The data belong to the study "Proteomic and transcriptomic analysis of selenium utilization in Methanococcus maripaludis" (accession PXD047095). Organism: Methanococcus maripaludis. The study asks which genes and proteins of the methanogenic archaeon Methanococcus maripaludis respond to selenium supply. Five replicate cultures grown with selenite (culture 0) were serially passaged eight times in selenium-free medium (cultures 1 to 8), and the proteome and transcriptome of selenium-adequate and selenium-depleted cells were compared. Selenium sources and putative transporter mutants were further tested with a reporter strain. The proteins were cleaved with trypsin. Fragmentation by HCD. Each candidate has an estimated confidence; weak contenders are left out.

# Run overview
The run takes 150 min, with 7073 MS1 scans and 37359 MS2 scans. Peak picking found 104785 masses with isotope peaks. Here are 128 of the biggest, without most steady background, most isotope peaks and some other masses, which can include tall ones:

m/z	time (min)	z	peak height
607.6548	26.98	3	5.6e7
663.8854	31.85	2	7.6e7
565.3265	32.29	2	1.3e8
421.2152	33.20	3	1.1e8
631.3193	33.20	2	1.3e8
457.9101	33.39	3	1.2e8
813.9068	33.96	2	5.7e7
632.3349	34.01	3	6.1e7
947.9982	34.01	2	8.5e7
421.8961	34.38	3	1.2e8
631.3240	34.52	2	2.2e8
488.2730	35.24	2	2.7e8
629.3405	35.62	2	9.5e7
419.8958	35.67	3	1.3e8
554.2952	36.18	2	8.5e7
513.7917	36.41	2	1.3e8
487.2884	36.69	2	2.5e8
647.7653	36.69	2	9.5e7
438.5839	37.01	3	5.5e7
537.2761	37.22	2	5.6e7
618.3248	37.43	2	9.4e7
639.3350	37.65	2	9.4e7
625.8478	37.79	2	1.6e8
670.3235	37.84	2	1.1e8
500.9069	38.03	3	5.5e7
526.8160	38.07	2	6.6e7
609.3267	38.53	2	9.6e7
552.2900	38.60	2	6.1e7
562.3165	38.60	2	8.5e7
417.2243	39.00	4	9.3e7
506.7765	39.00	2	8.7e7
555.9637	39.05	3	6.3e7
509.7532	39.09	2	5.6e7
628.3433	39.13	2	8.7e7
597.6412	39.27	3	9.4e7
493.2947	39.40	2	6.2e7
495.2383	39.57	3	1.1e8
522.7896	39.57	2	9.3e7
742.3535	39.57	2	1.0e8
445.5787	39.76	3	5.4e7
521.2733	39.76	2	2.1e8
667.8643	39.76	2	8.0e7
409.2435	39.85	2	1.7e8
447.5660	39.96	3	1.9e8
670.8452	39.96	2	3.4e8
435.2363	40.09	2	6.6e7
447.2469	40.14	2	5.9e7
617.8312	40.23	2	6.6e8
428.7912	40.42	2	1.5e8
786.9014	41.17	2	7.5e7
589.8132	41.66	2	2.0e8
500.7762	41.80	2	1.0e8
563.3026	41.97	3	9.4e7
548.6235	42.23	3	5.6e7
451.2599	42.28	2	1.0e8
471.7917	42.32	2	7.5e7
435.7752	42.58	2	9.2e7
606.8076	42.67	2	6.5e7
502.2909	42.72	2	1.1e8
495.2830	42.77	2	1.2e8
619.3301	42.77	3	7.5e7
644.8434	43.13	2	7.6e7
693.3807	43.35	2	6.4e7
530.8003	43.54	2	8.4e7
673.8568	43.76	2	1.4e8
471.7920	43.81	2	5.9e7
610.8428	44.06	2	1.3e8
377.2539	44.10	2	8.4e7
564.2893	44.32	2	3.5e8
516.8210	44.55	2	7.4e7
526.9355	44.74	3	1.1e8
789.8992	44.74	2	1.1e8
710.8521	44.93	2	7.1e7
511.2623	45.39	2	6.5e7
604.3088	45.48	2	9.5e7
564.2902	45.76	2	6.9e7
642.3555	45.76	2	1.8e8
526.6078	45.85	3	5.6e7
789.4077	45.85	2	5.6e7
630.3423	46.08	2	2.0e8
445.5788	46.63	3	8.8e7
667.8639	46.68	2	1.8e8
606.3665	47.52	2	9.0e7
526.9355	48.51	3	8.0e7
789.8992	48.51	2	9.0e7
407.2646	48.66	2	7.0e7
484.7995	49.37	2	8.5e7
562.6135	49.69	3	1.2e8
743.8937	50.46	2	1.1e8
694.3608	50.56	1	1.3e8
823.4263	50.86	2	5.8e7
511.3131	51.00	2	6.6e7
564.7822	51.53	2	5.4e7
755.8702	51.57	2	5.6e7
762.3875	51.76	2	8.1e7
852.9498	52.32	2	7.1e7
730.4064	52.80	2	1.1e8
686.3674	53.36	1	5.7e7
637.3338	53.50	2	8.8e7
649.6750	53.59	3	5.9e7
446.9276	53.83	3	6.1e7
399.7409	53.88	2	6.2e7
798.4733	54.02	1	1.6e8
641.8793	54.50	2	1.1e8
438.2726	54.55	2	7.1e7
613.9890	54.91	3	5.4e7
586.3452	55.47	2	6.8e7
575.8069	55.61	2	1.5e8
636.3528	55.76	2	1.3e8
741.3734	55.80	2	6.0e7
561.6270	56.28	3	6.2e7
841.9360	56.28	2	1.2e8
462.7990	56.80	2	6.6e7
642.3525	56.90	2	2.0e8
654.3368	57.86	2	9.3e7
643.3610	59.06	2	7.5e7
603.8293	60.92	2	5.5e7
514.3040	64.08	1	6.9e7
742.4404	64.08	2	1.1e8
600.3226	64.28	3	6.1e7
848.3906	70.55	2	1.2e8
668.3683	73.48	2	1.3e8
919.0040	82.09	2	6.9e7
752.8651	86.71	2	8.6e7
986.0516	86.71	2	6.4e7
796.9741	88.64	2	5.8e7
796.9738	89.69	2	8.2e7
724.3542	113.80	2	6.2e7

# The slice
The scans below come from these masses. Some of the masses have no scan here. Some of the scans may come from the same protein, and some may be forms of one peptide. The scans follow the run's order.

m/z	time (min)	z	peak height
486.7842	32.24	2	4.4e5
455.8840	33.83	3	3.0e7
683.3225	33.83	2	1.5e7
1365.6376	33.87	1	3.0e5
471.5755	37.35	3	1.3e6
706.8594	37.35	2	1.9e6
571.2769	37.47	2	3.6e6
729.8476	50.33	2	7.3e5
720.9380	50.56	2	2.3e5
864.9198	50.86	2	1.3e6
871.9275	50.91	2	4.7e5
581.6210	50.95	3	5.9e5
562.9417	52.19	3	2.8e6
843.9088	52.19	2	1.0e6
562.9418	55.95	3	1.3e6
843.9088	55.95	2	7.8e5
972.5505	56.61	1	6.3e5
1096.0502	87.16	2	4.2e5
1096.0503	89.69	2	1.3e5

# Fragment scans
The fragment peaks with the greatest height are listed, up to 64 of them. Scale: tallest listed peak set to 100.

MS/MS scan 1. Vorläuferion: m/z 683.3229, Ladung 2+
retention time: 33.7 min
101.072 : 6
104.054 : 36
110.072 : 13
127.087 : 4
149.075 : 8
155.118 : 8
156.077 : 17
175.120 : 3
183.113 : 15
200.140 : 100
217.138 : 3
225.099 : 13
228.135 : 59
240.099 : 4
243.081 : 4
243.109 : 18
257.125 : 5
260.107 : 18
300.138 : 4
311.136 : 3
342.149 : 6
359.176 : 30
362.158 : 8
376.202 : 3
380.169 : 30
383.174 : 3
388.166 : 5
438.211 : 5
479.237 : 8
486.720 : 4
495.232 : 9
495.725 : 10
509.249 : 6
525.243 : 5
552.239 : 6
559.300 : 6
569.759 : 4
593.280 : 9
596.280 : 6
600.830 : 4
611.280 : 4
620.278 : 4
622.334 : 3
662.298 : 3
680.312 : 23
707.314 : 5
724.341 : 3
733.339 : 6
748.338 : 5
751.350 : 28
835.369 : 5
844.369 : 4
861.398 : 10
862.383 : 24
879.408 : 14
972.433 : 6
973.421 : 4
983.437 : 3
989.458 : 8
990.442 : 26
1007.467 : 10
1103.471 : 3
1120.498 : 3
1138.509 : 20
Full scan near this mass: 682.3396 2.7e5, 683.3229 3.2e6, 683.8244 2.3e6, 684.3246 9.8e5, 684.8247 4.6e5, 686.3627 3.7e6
Top candidate: NLMQQASNVHSH
How sure: high
From: F420-non-reducing hydrogenase large subunit (HNP85_000520, A0A8T4CLH4)
Identified fragments: Q immonium at 101.072 | M immonium at 104.054 | H immonium at 110.072 | y1 at 156.077 | a2 at 200.140 | y2-H2O at 225.099 | b2 at 228.135 | y2 at 243.109 | QQ internal at 257.125 | MQ internal at 260.107 | b3-NH3 at 342.149 | b3 at 359.176 | y3-H2O at 362.158 | y3 at 380.169 | MQQ internal at 388.166 | SNVH internal at 438.211 | y4 at 479.237 | y9-H2O++ at 495.232 | y9-NH3++ at 495.725 | y10++ at 569.759 | y5 at 593.280 | y6-H2O at 662.298 | y6 at 680.312 | y7-H2O at 733.339 | y7 at 751.350 | y8-H2O at 861.398 | y8-NH3 at 862.383 | y8 at 879.408 | y9-H2O at 989.458 | y9-NH3 at 990.442 | y9 at 1007.467 | y10-H2O at 1120.498 | y10 at 1138.509

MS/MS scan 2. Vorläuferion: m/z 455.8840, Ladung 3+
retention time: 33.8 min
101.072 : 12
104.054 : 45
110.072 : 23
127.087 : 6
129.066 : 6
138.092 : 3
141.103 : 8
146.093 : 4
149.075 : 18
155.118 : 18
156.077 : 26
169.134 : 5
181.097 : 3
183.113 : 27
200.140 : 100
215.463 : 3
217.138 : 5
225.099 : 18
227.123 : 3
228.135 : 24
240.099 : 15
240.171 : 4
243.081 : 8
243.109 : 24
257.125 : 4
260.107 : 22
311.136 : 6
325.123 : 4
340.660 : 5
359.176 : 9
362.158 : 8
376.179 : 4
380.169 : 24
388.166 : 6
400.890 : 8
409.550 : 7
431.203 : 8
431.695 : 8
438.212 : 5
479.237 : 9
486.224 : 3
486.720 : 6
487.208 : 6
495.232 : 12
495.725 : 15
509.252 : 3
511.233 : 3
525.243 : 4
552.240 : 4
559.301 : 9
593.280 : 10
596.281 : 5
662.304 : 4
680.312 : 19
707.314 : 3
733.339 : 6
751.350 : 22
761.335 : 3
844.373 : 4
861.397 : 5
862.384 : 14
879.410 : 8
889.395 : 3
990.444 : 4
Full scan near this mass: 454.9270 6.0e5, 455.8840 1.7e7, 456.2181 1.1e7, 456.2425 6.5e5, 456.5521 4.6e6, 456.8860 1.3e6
Same neutral mass as scan 1, at another charge and at about the same time. Recurring here: scan 1's y1, y2, y3, y4, y5, y6, y7 and y8.
Top candidate: NLMQQASNVHSH
How sure: high
From: F420-non-reducing hydrogenase large subunit (HNP85_000520, A0A8T4CLH4)
Identified fragments: Q immonium at 101.072 | M immonium at 104.054 | H immonium at 110.072 | y1 at 156.077 | a2 at 200.140 | y2-H2O at 225.099 | b2 at 228.135 | y2 at 243.109 | QQ internal at 257.125 | MQ internal at 260.107 | y6++ at 340.660 | b3 at 359.176 | y3-H2O at 362.158 | y7++ at 376.179 | y3 at 380.169 | MQQ internal at 388.166 | y8-H2O++ at 431.203 | y8-NH3++ at 431.695 | SNVH internal at 438.212 | y4 at 479.237 | y9-H2O++ at 495.232 | y9-NH3++ at 495.725 | y5 at 593.280 | y6-H2O at 662.304 | y6 at 680.312 | y7-H2O at 733.339 | y7 at 751.350 | y8-H2O at 861.397 | y8-NH3 at 862.384 | y8 at 879.410 | y9-NH3 at 990.444

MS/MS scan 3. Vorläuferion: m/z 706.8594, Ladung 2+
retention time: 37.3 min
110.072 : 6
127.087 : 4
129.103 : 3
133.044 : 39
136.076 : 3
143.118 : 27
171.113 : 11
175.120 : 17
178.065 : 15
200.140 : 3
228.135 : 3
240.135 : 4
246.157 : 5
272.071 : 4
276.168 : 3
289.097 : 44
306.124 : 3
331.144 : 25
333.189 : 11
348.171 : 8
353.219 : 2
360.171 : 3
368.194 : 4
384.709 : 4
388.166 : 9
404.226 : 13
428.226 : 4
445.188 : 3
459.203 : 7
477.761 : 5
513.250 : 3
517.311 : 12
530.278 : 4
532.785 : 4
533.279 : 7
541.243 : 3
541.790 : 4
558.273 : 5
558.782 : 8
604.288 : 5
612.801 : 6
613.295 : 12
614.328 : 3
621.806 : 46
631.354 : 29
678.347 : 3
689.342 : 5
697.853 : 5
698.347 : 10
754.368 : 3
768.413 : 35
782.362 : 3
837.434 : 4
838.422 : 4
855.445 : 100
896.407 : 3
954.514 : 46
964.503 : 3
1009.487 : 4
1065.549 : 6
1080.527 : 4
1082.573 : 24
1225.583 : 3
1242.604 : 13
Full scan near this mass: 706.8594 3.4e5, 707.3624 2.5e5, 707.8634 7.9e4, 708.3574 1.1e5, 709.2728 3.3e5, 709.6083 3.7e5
Top candidate: GIC[Carbamidomethyl]QVSHNLASAR
How sure: high
From: F420-non-reducing hydrogenase large subunit (HNP85_000520, A0A8T4CLH4)
Identified fragments: H immonium at 110.072 | C(cam) immonium at 133.044 | a2 at 143.118 | b2 at 171.113 | y1 at 175.120 | QV-CO internal at 200.140 | QV internal at 228.135 | y2 at 246.157 | C[Carbamidomethyl]Q internal at 289.097 | b3 at 331.144 | y3 at 333.189 | y7++ at 384.709 | C[Carbamidomethyl]QV internal at 388.166 | y4 at 404.226 | y8++ at 428.226 | b4 at 459.203 | y9++ at 477.761 | y5 at 517.311 | a5 at 530.278 | y10-H2O++ at 532.785 | y10-NH3++ at 533.279 | b5-NH3 at 541.243 | y10++ at 541.790 | b5 at 558.273 | y11-H2O++ at 612.801 | y11-NH3++ at 613.295 | y6-NH3 at 614.328 | y11++ at 621.806 | y6 at 631.354 | y12++ at 678.347 | prec-H2O++ at 697.853 | prec-NH3++ at 698.347 | a7 at 754.368 | y7 at 768.413 | b7 at 782.362 | y8-H2O at 837.434 | y8-NH3 at 838.422 | y8 at 855.445 | b8 at 896.407 | y9 at 954.514 | b9 at 1009.487 | y10-NH3 at 1065.549 | b10 at 1080.527 | y10 at 1082.573 | y11-NH3 at 1225.583 | y11 at 1242.604

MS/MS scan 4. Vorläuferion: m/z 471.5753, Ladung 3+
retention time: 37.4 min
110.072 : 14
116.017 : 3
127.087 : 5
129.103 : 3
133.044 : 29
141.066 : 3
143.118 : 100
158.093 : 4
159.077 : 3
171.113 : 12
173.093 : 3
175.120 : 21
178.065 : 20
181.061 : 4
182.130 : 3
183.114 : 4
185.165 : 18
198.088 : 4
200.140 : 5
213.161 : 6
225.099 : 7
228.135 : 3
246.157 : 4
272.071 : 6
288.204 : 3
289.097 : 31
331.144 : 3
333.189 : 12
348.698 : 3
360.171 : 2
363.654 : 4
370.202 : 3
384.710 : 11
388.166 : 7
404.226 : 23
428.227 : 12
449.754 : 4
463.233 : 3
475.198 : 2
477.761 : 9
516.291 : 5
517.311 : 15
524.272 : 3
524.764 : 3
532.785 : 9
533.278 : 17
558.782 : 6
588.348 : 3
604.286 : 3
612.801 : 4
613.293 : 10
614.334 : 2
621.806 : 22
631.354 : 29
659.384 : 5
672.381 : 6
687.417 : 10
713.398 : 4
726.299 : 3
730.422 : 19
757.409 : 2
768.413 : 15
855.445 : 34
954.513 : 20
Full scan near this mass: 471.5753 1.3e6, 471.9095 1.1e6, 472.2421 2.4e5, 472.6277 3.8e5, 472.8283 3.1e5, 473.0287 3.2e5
Same neutral mass as scan 3, in a different charge state and at about the same time. Recurring here: scan 3's y6, y7, y7++, y8, y8++, y9, y9++ and y11++.
Top candidate: GIC[Carbamidomethyl]QVSHNLASAR
How sure: high
From: F420-non-reducing hydrogenase large subunit (HNP85_000520, A0A8T4CLH4)
Identified fragments: H immonium at 110.072 | C(cam) immonium at 133.044 | AS-H2O internal at 141.066 | a2 at 143.118 | y1-NH3 at 158.093 | AS internal at 159.077 | b2 at 171.113 | y1 at 175.120 | QV-CO internal at 200.140 | SH internal at 225.099 | QV internal at 228.135 | y2 at 246.157 | C[Carbamidomethyl]Q internal at 289.097 | b3 at 331.144 | y3 at 333.189 | y7++ at 384.710 | C[Carbamidomethyl]QV internal at 388.166 | y4 at 404.226 | y8++ at 428.227 | C[Carbamidomethyl]QVS internal at 475.198 | y9++ at 477.761 | y5 at 517.311 | y10-H2O++ at 532.785 | y10-NH3++ at 533.278 | y11-H2O++ at 612.801 | y11-NH3++ at 613.293 | y11++ at 621.806 | y6 at 631.354 | y7 at 768.413 | y8 at 855.445 | y9 at 954.513

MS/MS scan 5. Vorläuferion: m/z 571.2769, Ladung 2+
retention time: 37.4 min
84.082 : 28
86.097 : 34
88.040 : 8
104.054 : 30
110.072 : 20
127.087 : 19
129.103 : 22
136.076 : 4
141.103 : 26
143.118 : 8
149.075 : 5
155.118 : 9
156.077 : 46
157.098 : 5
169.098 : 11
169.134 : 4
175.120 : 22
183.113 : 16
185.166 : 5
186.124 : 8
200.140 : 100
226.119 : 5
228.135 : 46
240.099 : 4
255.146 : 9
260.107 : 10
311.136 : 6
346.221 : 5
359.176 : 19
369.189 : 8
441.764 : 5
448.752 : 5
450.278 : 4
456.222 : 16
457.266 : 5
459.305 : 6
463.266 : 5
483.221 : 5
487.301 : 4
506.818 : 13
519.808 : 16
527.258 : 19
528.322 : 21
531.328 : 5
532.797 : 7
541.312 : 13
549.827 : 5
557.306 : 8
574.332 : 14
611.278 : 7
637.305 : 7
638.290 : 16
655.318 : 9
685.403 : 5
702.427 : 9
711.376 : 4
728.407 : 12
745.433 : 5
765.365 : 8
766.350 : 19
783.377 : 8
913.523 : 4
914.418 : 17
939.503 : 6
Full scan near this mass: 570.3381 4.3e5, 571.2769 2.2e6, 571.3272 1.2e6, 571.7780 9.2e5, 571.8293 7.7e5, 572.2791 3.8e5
Compared with scan 2, this peptide measures about 224.09 Da lighter. The peaks in common include scan 2's b2, b3 and y1. Moved by the same mass: that scan's y4 to 255.146 (y2 here), y5 to 369.189 (y3 here), y6 to 456.222 (y4 here), y7 to 527.258 (y5 here), y8 to 655.318 (y6 here).
Top candidate: NLMQQASNVH
How sure: high
From: F420-non-reducing hydrogenase large subunit (HNP85_000520, A0A8T4CLH4)
Identified fragments: L/I immonium at 86.097 | M immonium at 104.054 | H immonium at 110.072 | y1 at 156.077 | a2 at 200.140 | b2 at 228.135 | y2 at 255.146 | MQ internal at 260.107 | b3 at 359.176 | y3 at 369.189 | y4 at 456.222 | y5 at 527.258 | y6-H2O at 637.305 | y6-NH3 at 638.290 | y6 at 655.318 | y7-H2O at 765.365 | y7-NH3 at 766.350 | y7 at 783.377 | y8 at 914.418

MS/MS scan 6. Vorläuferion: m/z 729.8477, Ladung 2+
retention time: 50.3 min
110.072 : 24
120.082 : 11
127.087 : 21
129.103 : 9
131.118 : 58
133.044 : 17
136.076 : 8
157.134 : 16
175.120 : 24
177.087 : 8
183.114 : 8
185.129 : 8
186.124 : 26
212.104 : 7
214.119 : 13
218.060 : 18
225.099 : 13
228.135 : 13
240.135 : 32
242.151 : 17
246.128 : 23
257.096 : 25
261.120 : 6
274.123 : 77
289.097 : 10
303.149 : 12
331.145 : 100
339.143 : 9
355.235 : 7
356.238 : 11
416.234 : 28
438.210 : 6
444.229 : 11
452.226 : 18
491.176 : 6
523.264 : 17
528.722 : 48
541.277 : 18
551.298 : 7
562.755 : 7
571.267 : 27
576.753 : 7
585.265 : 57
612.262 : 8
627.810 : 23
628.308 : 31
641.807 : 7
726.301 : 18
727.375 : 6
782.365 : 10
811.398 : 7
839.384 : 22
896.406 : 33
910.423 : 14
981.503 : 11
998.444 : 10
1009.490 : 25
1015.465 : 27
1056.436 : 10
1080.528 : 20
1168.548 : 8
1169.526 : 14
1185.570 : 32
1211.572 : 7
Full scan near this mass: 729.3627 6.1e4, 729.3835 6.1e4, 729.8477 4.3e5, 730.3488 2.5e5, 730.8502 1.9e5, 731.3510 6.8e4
Top candidate: IC[Carbamidomethyl]GIC[Carbamidomethyl]QVSHNLAS
How sure: high
From: F420-non-reducing hydrogenase large subunit (HNP85_000520, A0A8T4CLH4)
Identified fragments: H immonium at 110.072 | C(cam) immonium at 133.044 | y2 at 177.087 | a2 at 246.128 | b2 at 274.123 | a3 at 303.149 | b3 at 331.145 | SHN internal at 339.143 | a4 at 416.234 | VSHN internal at 438.210 | b4 at 444.229 | QVSH internal at 452.226 | C[Carbamidomethyl]GIC[Carbamidomethyl] internal at 491.176 | y5-H2O at 523.264 | y5 at 541.277 | b10-NH3++ at 576.753 | b10++ at 585.265 | y6 at 628.308 | b11++ at 641.807 | y7 at 727.375 | y9-NH3 at 998.444 | y9 at 1015.465 | y11-NH3 at 1168.548 | b10 at 1169.526 | y11 at 1185.570

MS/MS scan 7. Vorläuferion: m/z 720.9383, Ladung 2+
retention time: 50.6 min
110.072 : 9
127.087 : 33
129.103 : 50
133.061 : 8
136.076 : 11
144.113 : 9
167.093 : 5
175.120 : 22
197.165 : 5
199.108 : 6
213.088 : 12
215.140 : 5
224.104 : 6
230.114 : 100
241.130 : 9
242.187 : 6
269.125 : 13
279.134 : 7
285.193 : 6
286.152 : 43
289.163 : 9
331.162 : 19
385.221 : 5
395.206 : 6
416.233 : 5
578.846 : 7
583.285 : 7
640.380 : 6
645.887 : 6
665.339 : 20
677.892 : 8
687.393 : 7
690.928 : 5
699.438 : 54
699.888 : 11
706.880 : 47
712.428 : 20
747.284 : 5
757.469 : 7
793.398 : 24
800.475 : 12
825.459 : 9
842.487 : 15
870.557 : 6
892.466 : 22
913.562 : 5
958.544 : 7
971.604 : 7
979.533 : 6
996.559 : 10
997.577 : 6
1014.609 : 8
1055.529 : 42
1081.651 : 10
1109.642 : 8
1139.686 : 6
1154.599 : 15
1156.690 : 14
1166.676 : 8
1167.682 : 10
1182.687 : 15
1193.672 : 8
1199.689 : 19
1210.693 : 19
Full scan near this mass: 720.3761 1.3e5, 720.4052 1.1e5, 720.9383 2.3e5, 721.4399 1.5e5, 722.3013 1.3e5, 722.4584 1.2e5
Top candidate: KIGQTIIQK[Carbamyl]VGGR
How sure: low
From: F420-non-reducing hydrogenase large subunit (HNP85_000520, A0A8T4CLH4), if the peptide is right
Identified fragments: y1 at 175.120 | b2 at 242.187 | y3 at 289.163 | y6 at 687.393 | prec-NH3++ at 712.428 | y7 at 800.475 | y8 at 913.562 | y9-NH3 at 997.577 | y9 at 1014.609 | y11 at 1199.689

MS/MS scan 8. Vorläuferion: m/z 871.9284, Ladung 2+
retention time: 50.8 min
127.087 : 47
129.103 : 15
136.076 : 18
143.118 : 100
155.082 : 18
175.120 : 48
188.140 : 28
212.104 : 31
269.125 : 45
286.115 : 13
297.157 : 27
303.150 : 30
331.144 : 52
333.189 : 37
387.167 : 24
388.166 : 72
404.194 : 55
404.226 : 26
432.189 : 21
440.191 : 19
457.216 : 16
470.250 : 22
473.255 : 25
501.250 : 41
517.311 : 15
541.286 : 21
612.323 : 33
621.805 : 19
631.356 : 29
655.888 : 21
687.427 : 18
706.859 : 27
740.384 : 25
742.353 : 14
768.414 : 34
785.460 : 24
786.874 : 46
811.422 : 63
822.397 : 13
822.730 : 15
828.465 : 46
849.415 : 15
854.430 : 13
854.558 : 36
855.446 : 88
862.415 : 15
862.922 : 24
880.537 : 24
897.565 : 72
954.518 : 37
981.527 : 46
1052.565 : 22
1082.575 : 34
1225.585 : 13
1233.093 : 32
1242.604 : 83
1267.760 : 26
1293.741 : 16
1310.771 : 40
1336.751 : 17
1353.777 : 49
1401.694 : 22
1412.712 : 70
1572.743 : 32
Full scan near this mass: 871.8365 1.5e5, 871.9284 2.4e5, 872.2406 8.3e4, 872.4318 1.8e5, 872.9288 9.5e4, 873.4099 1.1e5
Relative to scan 3, the neutral mass is about 330.14 Da heavier. Shared peaks include scan 3's y5, y6, y7, y8, y9, y10, y11 and y11++. Moved by the same mass, divided by the ion's charge: scan 3's b2 to 501.250 (b4 here), y10++ to 706.859 (y13++ here).
Top candidate: [Carbamidomethyl]-IC[Carbamidomethyl]GIC[Carbamidomethyl]QVSHNLASAR
How sure: fairly high
From: F420-non-reducing hydrogenase large subunit (HNP85_000520, A0A8T4CLH4)
Identified fragments: a1 at 143.118 | y1 at 175.120 | a2 at 303.150 | b2 at 331.144 | y3 at 333.189 | b3 at 388.166 | y4 at 404.226 | a4 at 473.255 | b4 at 501.250 | y5 at 517.311 | y11++ at 621.805 | y6 at 631.356 | y13++ at 706.859 | y7 at 768.414 | y14++ at 786.874 | y8 at 855.446 | prec-H2O++ at 862.922 | y9 at 954.518 | y10 at 1082.575 | y11-NH3 at 1225.585 | y11 at 1242.604 | y13 at 1412.712 | y14 at 1572.743

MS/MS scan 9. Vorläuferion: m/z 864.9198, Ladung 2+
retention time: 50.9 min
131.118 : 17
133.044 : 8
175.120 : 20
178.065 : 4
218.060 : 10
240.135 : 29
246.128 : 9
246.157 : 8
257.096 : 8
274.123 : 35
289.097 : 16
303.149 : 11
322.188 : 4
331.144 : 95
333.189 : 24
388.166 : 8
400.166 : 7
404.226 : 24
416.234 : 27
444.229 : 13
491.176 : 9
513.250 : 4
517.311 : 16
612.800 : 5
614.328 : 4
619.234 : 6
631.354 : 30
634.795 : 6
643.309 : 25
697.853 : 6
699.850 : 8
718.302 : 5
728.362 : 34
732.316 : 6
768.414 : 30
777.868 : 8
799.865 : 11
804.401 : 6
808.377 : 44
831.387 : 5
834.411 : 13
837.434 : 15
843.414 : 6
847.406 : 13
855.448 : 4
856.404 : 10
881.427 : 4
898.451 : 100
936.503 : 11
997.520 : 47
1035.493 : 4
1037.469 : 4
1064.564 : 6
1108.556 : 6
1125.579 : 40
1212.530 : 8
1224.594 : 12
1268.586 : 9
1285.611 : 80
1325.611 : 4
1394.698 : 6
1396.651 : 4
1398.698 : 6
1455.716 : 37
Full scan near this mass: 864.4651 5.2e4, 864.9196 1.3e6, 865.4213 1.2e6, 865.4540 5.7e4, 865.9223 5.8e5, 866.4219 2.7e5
Top candidate: unidentified

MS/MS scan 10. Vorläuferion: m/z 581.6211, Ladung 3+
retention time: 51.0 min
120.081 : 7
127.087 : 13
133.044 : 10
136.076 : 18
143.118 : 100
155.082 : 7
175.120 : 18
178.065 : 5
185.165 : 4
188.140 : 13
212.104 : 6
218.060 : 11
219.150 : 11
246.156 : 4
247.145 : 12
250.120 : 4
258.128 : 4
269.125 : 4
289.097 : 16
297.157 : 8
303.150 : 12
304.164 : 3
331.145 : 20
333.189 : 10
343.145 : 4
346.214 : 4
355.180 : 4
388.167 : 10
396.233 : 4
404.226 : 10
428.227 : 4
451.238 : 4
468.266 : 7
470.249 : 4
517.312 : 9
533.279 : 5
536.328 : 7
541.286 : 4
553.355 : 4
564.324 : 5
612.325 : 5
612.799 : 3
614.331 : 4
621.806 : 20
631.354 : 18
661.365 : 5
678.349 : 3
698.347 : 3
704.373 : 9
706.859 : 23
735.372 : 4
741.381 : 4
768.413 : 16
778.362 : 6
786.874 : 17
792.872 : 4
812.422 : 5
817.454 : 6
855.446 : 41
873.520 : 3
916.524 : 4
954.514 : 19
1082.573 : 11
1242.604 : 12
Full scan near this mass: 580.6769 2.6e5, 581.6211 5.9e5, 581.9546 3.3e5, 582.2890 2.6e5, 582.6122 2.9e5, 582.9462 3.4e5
Same neutral mass as scan 8, at another charge and at about the same time. The peaks in common include scan 8's y7, y8, y9, y10, y11, y11++, y13++ and y14++.
Top candidate: [Carbamidomethyl]-IC[Carbamidomethyl]GIC[Carbamidomethyl]QVSHNLASAR
How sure: fairly high
From: F420-non-reducing hydrogenase large subunit (HNP85_000520, A0A8T4CLH4)
Identified fragments: C(cam) immonium at 133.044 | a1 at 143.118 | y1 at 175.120 | C[Carbamidomethyl]G internal at 218.060 | y2 at 246.156 | C[Carbamidomethyl]Q internal at 289.097 | a2 at 303.150 | b2 at 331.145 | y3 at 333.189 | b3 at 388.167 | y4 at 404.226 | y8++ at 428.227 | y5 at 517.312 | y10-NH3++ at 533.279 | y11-H2O++ at 612.799 | y6-NH3 at 614.331 | y11++ at 621.806 | y6 at 631.354 | y12++ at 678.349 | y13-NH3++ at 698.347 | y13++ at 706.859 | y7 at 768.413 | y14-NH3++ at 778.362 | y14++ at 786.874 | y8 at 855.446 | y9 at 954.514 | y10 at 1082.573 | y11 at 1242.604

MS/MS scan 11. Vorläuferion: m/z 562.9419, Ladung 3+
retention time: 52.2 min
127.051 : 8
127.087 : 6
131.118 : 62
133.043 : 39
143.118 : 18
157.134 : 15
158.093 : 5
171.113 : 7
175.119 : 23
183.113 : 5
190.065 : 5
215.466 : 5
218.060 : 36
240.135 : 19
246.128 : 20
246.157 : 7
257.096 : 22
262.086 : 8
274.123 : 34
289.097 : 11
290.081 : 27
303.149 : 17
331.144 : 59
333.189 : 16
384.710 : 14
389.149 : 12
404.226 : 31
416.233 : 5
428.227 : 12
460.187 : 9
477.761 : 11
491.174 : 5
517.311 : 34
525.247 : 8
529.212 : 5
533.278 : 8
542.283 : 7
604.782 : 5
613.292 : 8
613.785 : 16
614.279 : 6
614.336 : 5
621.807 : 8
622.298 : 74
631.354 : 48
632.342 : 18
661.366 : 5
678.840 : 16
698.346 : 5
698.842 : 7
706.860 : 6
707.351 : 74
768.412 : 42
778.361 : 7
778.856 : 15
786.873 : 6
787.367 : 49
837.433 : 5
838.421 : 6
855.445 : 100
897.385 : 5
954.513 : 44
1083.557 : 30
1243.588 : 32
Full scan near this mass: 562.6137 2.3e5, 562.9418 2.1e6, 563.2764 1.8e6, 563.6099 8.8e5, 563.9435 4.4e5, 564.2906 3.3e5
Compared with scan 10, this peptide measures about 56.04 Da lighter. Recurring here: scan 10's y3, y4, y5, y6, y7, y8, y8++ and y9. Moved by the same mass, divided by the ion's charge: scan 10's y13++ to 678.840 (y12++ here).
Top candidate: IC[Carbamidomethyl]GIC[Carbamidomethyl]Q[Deamidated]VSHNLASAR
How sure: high
From: F420-non-reducing hydrogenase large subunit (HNP85_000520, A0A8T4CLH4)
Identified fragments: C(cam) immonium at 133.043 | GI-CO internal at 143.118 | y1-NH3 at 158.093 | GI internal at 171.113 | y1 at 175.119 | C[Carbamidomethyl]G-CO internal at 190.065 | C[Carbamidomethyl]G internal at 218.060 | a2 at 246.128 | y2 at 246.157 | C[Carbamidomethyl]Q[Deamidated]-CO internal at 262.086 | b2 at 274.123 | C[Carbamidomethyl]Q[Deamidated] internal at 290.081 | a3 at 303.149 | b3 at 331.144 | y3 at 333.189 | y7++ at 384.710 | C[Carbamidomethyl]Q[Deamidated]V internal at 389.149 | y4 at 404.226 | y8++ at 428.227 | GIC[Carbamidomethyl]Q[Deamidated] internal at 460.187 | y9++ at 477.761 | C[Carbamidomethyl]GIC[Carbamidomethyl] internal at 491.174 | y5 at 517.311 | y14+++ at 525.247 | y10-H2O++ at 533.278 | y10++ at 542.283 | y11-H2O++ at 613.292 | y11-NH3++ at 613.785 | y11++ at 622.298 | y6 at 631.354 | y12++ at 678.840 | y13-H2O++ at 698.346 | y13-NH3++ at 698.842 | y13++ at 707.351 | y7 at 768.412 | y14-H2O++ at 778.361 | y14-NH3++ at 778.856 | y14++ at 787.367 | y8-H2O at 837.433 | y8-NH3 at 838.421 | y8 at 855.445 | y9 at 954.513 | y10 at 1083.557 | y11 at 1243.588

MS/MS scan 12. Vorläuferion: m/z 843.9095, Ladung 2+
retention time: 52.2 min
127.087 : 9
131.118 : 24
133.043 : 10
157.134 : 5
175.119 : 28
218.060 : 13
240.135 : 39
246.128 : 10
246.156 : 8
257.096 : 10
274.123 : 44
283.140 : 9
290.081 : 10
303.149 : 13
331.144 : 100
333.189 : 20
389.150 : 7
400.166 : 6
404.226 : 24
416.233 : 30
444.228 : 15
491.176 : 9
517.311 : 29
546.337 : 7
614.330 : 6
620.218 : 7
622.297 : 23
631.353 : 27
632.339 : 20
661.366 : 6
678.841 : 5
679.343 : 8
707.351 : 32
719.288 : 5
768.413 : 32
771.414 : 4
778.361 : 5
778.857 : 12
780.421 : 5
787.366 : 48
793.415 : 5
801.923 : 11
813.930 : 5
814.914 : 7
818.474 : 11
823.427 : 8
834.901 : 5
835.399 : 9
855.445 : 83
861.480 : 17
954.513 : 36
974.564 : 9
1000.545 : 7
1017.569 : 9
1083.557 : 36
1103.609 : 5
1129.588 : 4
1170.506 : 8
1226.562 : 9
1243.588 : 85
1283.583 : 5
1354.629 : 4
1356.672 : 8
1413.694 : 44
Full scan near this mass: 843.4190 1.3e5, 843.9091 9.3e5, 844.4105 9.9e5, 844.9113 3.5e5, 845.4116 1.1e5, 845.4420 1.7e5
Same neutral mass as scan 11, in a different charge state and at about the same time. The peaks in common include that scan's y8, y9, y10, y11, y11++, y12++, y13++ and y14++.
Top candidate: IC[Carbamidomethyl]GIC[Carbamidomethyl]Q[Deamidated]VSHNLASAR
How sure: high
From: F420-non-reducing hydrogenase large subunit (HNP85_000520, A0A8T4CLH4)
Identified fragments: C(cam) immonium at 133.043 | y1 at 175.119 | C[Carbamidomethyl]G internal at 218.060 | a2 at 246.128 | y2 at 246.156 | b2 at 274.123 | C[Carbamidomethyl]Q[Deamidated] internal at 290.081 | a3 at 303.149 | b3 at 331.144 | y3 at 333.189 | C[Carbamidomethyl]Q[Deamidated]V internal at 389.150 | y4 at 404.226 | a4 at 416.233 | b4 at 444.228 | C[Carbamidomethyl]GIC[Carbamidomethyl] internal at 491.176 | y5 at 517.311 | y6-NH3 at 614.330 | y11++ at 622.297 | y6 at 631.353 | y12++ at 678.841 | y12++ M+1 at 679.343 | y13++ at 707.351 | y7 at 768.413 | y14-H2O++ at 778.361 | y14-NH3++ at 778.857 | y14++ at 787.366 | prec-H2O++ at 834.901 | prec-NH3++ at 835.399 | y8 at 855.445 | y9 at 954.513 | y10 at 1083.557 | b10 at 1170.506 | y11-NH3 at 1226.562 | y11 at 1243.588 | b11 at 1283.583 | b12 at 1354.629 | y12 at 1356.672 | y13 at 1413.694

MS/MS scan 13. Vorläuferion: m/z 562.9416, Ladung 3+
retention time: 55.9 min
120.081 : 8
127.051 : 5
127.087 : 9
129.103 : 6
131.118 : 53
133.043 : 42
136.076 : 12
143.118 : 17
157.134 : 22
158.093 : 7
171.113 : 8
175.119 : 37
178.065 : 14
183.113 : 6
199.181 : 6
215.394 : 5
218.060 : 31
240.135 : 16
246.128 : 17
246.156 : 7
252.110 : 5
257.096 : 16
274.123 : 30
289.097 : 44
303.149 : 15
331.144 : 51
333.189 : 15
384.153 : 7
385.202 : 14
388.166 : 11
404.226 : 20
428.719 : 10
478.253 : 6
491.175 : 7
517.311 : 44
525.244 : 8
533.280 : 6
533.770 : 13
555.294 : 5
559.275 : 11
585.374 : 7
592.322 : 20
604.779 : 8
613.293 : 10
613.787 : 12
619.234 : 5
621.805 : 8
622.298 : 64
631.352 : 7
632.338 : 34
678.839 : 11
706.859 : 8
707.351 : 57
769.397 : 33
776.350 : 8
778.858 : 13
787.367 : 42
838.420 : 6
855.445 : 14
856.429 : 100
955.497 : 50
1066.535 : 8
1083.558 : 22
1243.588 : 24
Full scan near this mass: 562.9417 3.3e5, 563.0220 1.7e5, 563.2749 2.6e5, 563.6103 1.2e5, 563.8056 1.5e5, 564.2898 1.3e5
Same precursor as scan 11, but 4 min later. A modification may sit on another residue here, which would move the fragments between the two sites. The peaks in common include scan 11's y5, y10, y11, y11++, y12++, y13++, y14++ and y14+++.
Top candidate: IC[Carbamidomethyl]GIC[Carbamidomethyl]QVSHN[Deamidated]LASAR
How sure: high
From: F420-non-reducing hydrogenase large subunit (HNP85_000520, A0A8T4CLH4)
Identified fragments: C(cam) immonium at 133.043 | GI-CO internal at 143.118 | y1-NH3 at 158.093 | GI internal at 171.113 | y1 at 175.119 | C[Carbamidomethyl]G internal at 218.060 | a2 at 246.128 | y2 at 246.156 | b2 at 274.123 | C[Carbamidomethyl]Q internal at 289.097 | a3 at 303.149 | b3 at 331.144 | y3 at 333.189 | y7++ at 385.202 | C[Carbamidomethyl]QV internal at 388.166 | y4 at 404.226 | y8++ at 428.719 | y9++ at 478.253 | C[Carbamidomethyl]GIC[Carbamidomethyl] internal at 491.175 | y5 at 517.311 | y14+++ at 525.244 | y10-H2O++ at 533.280 | y10-NH3++ at 533.770 | y11-H2O++ at 613.293 | y11-NH3++ at 613.787 | y11++ at 622.298 | y6 at 632.338 | y12++ at 678.839 | y13++ at 707.351 | y7 at 769.397 | y14-NH3++ at 778.858 | y14++ at 787.367 | y8-H2O at 838.420 | y8 at 856.429 | y9 at 955.497 | y10-NH3 at 1066.535 | y10 at 1083.558 | y11 at 1243.588

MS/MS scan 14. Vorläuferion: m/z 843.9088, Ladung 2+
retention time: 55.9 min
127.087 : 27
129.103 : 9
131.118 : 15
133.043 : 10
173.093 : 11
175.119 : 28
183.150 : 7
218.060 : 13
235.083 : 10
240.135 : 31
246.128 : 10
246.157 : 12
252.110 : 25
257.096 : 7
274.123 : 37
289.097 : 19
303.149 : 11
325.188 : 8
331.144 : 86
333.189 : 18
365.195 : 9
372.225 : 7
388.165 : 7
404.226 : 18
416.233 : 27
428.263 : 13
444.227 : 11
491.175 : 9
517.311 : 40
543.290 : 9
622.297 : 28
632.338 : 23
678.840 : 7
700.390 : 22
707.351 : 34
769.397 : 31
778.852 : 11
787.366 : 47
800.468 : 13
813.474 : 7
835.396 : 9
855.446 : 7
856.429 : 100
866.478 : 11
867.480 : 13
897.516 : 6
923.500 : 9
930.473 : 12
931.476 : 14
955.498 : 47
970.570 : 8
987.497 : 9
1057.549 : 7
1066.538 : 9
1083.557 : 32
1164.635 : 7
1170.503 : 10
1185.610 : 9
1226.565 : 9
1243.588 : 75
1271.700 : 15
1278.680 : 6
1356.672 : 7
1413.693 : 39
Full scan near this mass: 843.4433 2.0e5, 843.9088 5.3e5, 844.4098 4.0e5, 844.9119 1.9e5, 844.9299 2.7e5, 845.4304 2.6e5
Same neutral mass as scan 13, at another charge and at about the same time. Recurring here: that scan's y8, y9, y10, y11, y11++, y12++, y13++ and y14++.
Top candidate: IC[Carbamidomethyl]GIC[Carbamidomethyl]QVSHN[Deamidated]LASAR
How sure: high
From: F420-non-reducing hydrogenase large subunit (HNP85_000520, A0A8T4CLH4)
Identified fragments: C(cam) immonium at 133.043 | y1 at 175.119 | C[Carbamidomethyl]G internal at 218.060 | a2 at 246.128 | y2 at 246.157 | b2 at 274.123 | C[Carbamidomethyl]Q internal at 289.097 | a3 at 303.149 | b3 at 331.144 | y3 at 333.189 | C[Carbamidomethyl]QV internal at 388.165 | y4 at 404.226 | a4 at 416.233 | b4 at 444.227 | C[Carbamidomethyl]GIC[Carbamidomethyl] internal at 491.175 | y5 at 517.311 | y11++ at 622.297 | y6 at 632.338 | y12++ at 678.840 | y13++ at 707.351 | y7 at 769.397 | y14-NH3++ at 778.852 | y14++ at 787.366 | prec-NH3++ at 835.396 | y8 at 856.429 | y9 at 955.498 | y10-NH3 at 1066.538 | y10 at 1083.557 | b10 at 1170.503 | y11-NH3 at 1226.565 | y11 at 1243.588 | y12 at 1356.672 | y13 at 1413.693

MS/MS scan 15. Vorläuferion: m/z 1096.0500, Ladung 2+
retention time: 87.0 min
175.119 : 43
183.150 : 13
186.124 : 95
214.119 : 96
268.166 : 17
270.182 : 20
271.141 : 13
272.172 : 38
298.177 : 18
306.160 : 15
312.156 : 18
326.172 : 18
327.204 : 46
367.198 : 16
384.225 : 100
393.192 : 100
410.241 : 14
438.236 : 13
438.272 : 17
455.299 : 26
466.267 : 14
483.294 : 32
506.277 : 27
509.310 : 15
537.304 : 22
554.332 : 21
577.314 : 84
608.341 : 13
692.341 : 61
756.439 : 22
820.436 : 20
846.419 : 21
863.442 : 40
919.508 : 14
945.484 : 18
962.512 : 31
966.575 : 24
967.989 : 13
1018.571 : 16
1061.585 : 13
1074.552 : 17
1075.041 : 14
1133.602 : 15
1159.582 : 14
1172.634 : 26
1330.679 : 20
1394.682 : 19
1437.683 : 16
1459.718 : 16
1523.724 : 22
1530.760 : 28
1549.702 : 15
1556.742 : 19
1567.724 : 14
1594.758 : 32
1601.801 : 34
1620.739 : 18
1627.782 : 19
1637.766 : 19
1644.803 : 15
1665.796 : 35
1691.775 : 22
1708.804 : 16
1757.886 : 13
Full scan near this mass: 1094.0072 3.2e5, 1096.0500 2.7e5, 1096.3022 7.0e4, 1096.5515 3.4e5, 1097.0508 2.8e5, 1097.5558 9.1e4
Top candidate: NVLGVASENMDVVK[Carbamyl]DAISMR
How sure: fairly high
From: F420-non-reducing hydrogenase large subunit (HNP85_000520, A0A8T4CLH4)
Identified fragments: y1 at 175.119 | a2 at 186.124 | b2 at 214.119 | VLG internal at 270.182 | y2 at 306.160 | b3 at 327.204 | b4-NH3 at 367.198 | b4 at 384.225 | y3 at 393.192 | a5 at 455.299 | b5-NH3 at 466.267 | b5 at 483.294 | y4 at 506.277 | b6-NH3 at 537.304 | b6 at 554.332 | y5 at 577.314 | y6 at 692.341 | y7-NH3 at 846.419 | y7 at 863.442 | y8-NH3 at 945.484 | y8 at 962.512 | y9 at 1061.585 | y10-NH3 at 1159.582 | y14-NH3 at 1620.739 | y14 at 1637.766 | y15-NH3 at 1691.775 | y15 at 1708.804

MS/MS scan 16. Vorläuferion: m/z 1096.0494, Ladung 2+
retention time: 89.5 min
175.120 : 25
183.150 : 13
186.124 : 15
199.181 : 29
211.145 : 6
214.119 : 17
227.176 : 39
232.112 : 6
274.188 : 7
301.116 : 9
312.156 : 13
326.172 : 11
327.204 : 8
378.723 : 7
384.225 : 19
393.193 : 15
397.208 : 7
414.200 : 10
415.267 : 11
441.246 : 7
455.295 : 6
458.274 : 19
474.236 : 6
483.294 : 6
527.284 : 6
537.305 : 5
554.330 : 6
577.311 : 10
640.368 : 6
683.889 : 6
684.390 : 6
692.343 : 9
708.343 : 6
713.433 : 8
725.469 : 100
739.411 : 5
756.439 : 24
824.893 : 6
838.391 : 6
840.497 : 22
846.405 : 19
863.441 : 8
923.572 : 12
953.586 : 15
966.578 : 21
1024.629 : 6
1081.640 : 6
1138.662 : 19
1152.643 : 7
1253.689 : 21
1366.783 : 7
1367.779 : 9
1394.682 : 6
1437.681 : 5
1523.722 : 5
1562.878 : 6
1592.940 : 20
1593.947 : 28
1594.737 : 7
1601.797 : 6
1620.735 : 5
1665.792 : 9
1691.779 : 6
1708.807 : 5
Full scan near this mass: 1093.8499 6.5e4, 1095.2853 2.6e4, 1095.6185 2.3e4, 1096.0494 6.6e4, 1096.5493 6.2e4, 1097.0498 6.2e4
The same precursor as scan 15, but 3 min later. The peaks in common include scan 15's b5, b6, y1, y3, y5, y6, y7 and y15.
Top candidate: NVLGVASENMDVVK[Carbamyl]DAISMR
How sure: fairly high
From: F420-non-reducing hydrogenase large subunit (HNP85_000520, A0A8T4CLH4)
Identified fragments: y1 at 175.120 | a2 at 186.124 | b2 at 214.119 | b3 at 327.204 | b4 at 384.225 | y3 at 393.193 | b5 at 483.294 | b6-NH3 at 537.305 | b6 at 554.330 | y5 at 577.311 | y6 at 692.343 | y7 at 863.441 | y14-NH3 at 1620.735 | y15-NH3 at 1691.779 | y15 at 1708.807

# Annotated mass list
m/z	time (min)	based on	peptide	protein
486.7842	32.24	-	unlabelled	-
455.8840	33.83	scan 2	NLMQQASNVHSH	F420-non-reducing hydrogenase large subunit (A0A8T4CLH4)
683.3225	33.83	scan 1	NLMQQASNVHSH	F420-non-reducing hydrogenase large subunit (A0A8T4CLH4)
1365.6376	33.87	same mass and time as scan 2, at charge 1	NLMQQASNVHSH	F420-non-reducing hydrogenase large subunit (A0A8T4CLH4)
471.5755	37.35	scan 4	GIC[Carbamidomethyl]QVSHNLASAR	F420-non-reducing hydrogenase large subunit (A0A8T4CLH4)
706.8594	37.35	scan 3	GIC[Carbamidomethyl]QVSHNLASAR	F420-non-reducing hydrogenase large subunit (A0A8T4CLH4)
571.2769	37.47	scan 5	NLMQQASNVH	F420-non-reducing hydrogenase large subunit (A0A8T4CLH4)
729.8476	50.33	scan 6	IC[Carbamidomethyl]GIC[Carbamidomethyl]QVSHNLAS	F420-non-reducing hydrogenase large subunit (A0A8T4CLH4)
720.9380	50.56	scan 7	KIGQTIIQK[Carbamyl]VGGR (only a guess)	F420-non-reducing hydrogenase large subunit (A0A8T4CLH4), if the peptide is right
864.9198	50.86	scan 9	unlabelled	-
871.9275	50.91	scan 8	[Carbamidomethyl]-IC[Carbamidomethyl]GIC[Carbamidomethyl]QVSHNLASAR	F420-non-reducing hydrogenase large subunit (A0A8T4CLH4)
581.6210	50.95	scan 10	[Carbamidomethyl]-IC[Carbamidomethyl]GIC[Carbamidomethyl]QVSHNLASAR	F420-non-reducing hydrogenase large subunit (A0A8T4CLH4)
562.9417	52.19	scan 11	IC[Carbamidomethyl]GIC[Carbamidomethyl]Q[Deamidated]VSHNLASAR	F420-non-reducing hydrogenase large subunit (A0A8T4CLH4)
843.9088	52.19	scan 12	IC[Carbamidomethyl]GIC[Carbamidomethyl]Q[Deamidated]VSHNLASAR	F420-non-reducing hydrogenase large subunit (A0A8T4CLH4)
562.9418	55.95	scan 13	IC[Carbamidomethyl]GIC[Carbamidomethyl]QVSHN[Deamidated]LASAR	F420-non-reducing hydrogenase large subunit (A0A8T4CLH4)
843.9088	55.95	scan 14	IC[Carbamidomethyl]GIC[Carbamidomethyl]QVSHN[Deamidated]LASAR	F420-non-reducing hydrogenase large subunit (A0A8T4CLH4)
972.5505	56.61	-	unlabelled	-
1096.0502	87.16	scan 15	NVLGVASENMDVVK[Carbamyl]DAISMR	F420-non-reducing hydrogenase large subunit (A0A8T4CLH4)
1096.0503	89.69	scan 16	NVLGVASENMDVVK[Carbamyl]DAISMR	F420-non-reducing hydrogenase large subunit (A0A8T4CLH4)

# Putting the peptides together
- Scans 1, 2, 3, 4, 5, 6, 8, 10, 11, 12, 13, 14, 15 and 16: 6 peptides of F420-non-reducing hydrogenase large subunit (HNP85_000520, A0A8T4CLH4). These scans cover residues 60-74, 93-104 and 128-147 of its 471 residues. Scan 7 may belong here too.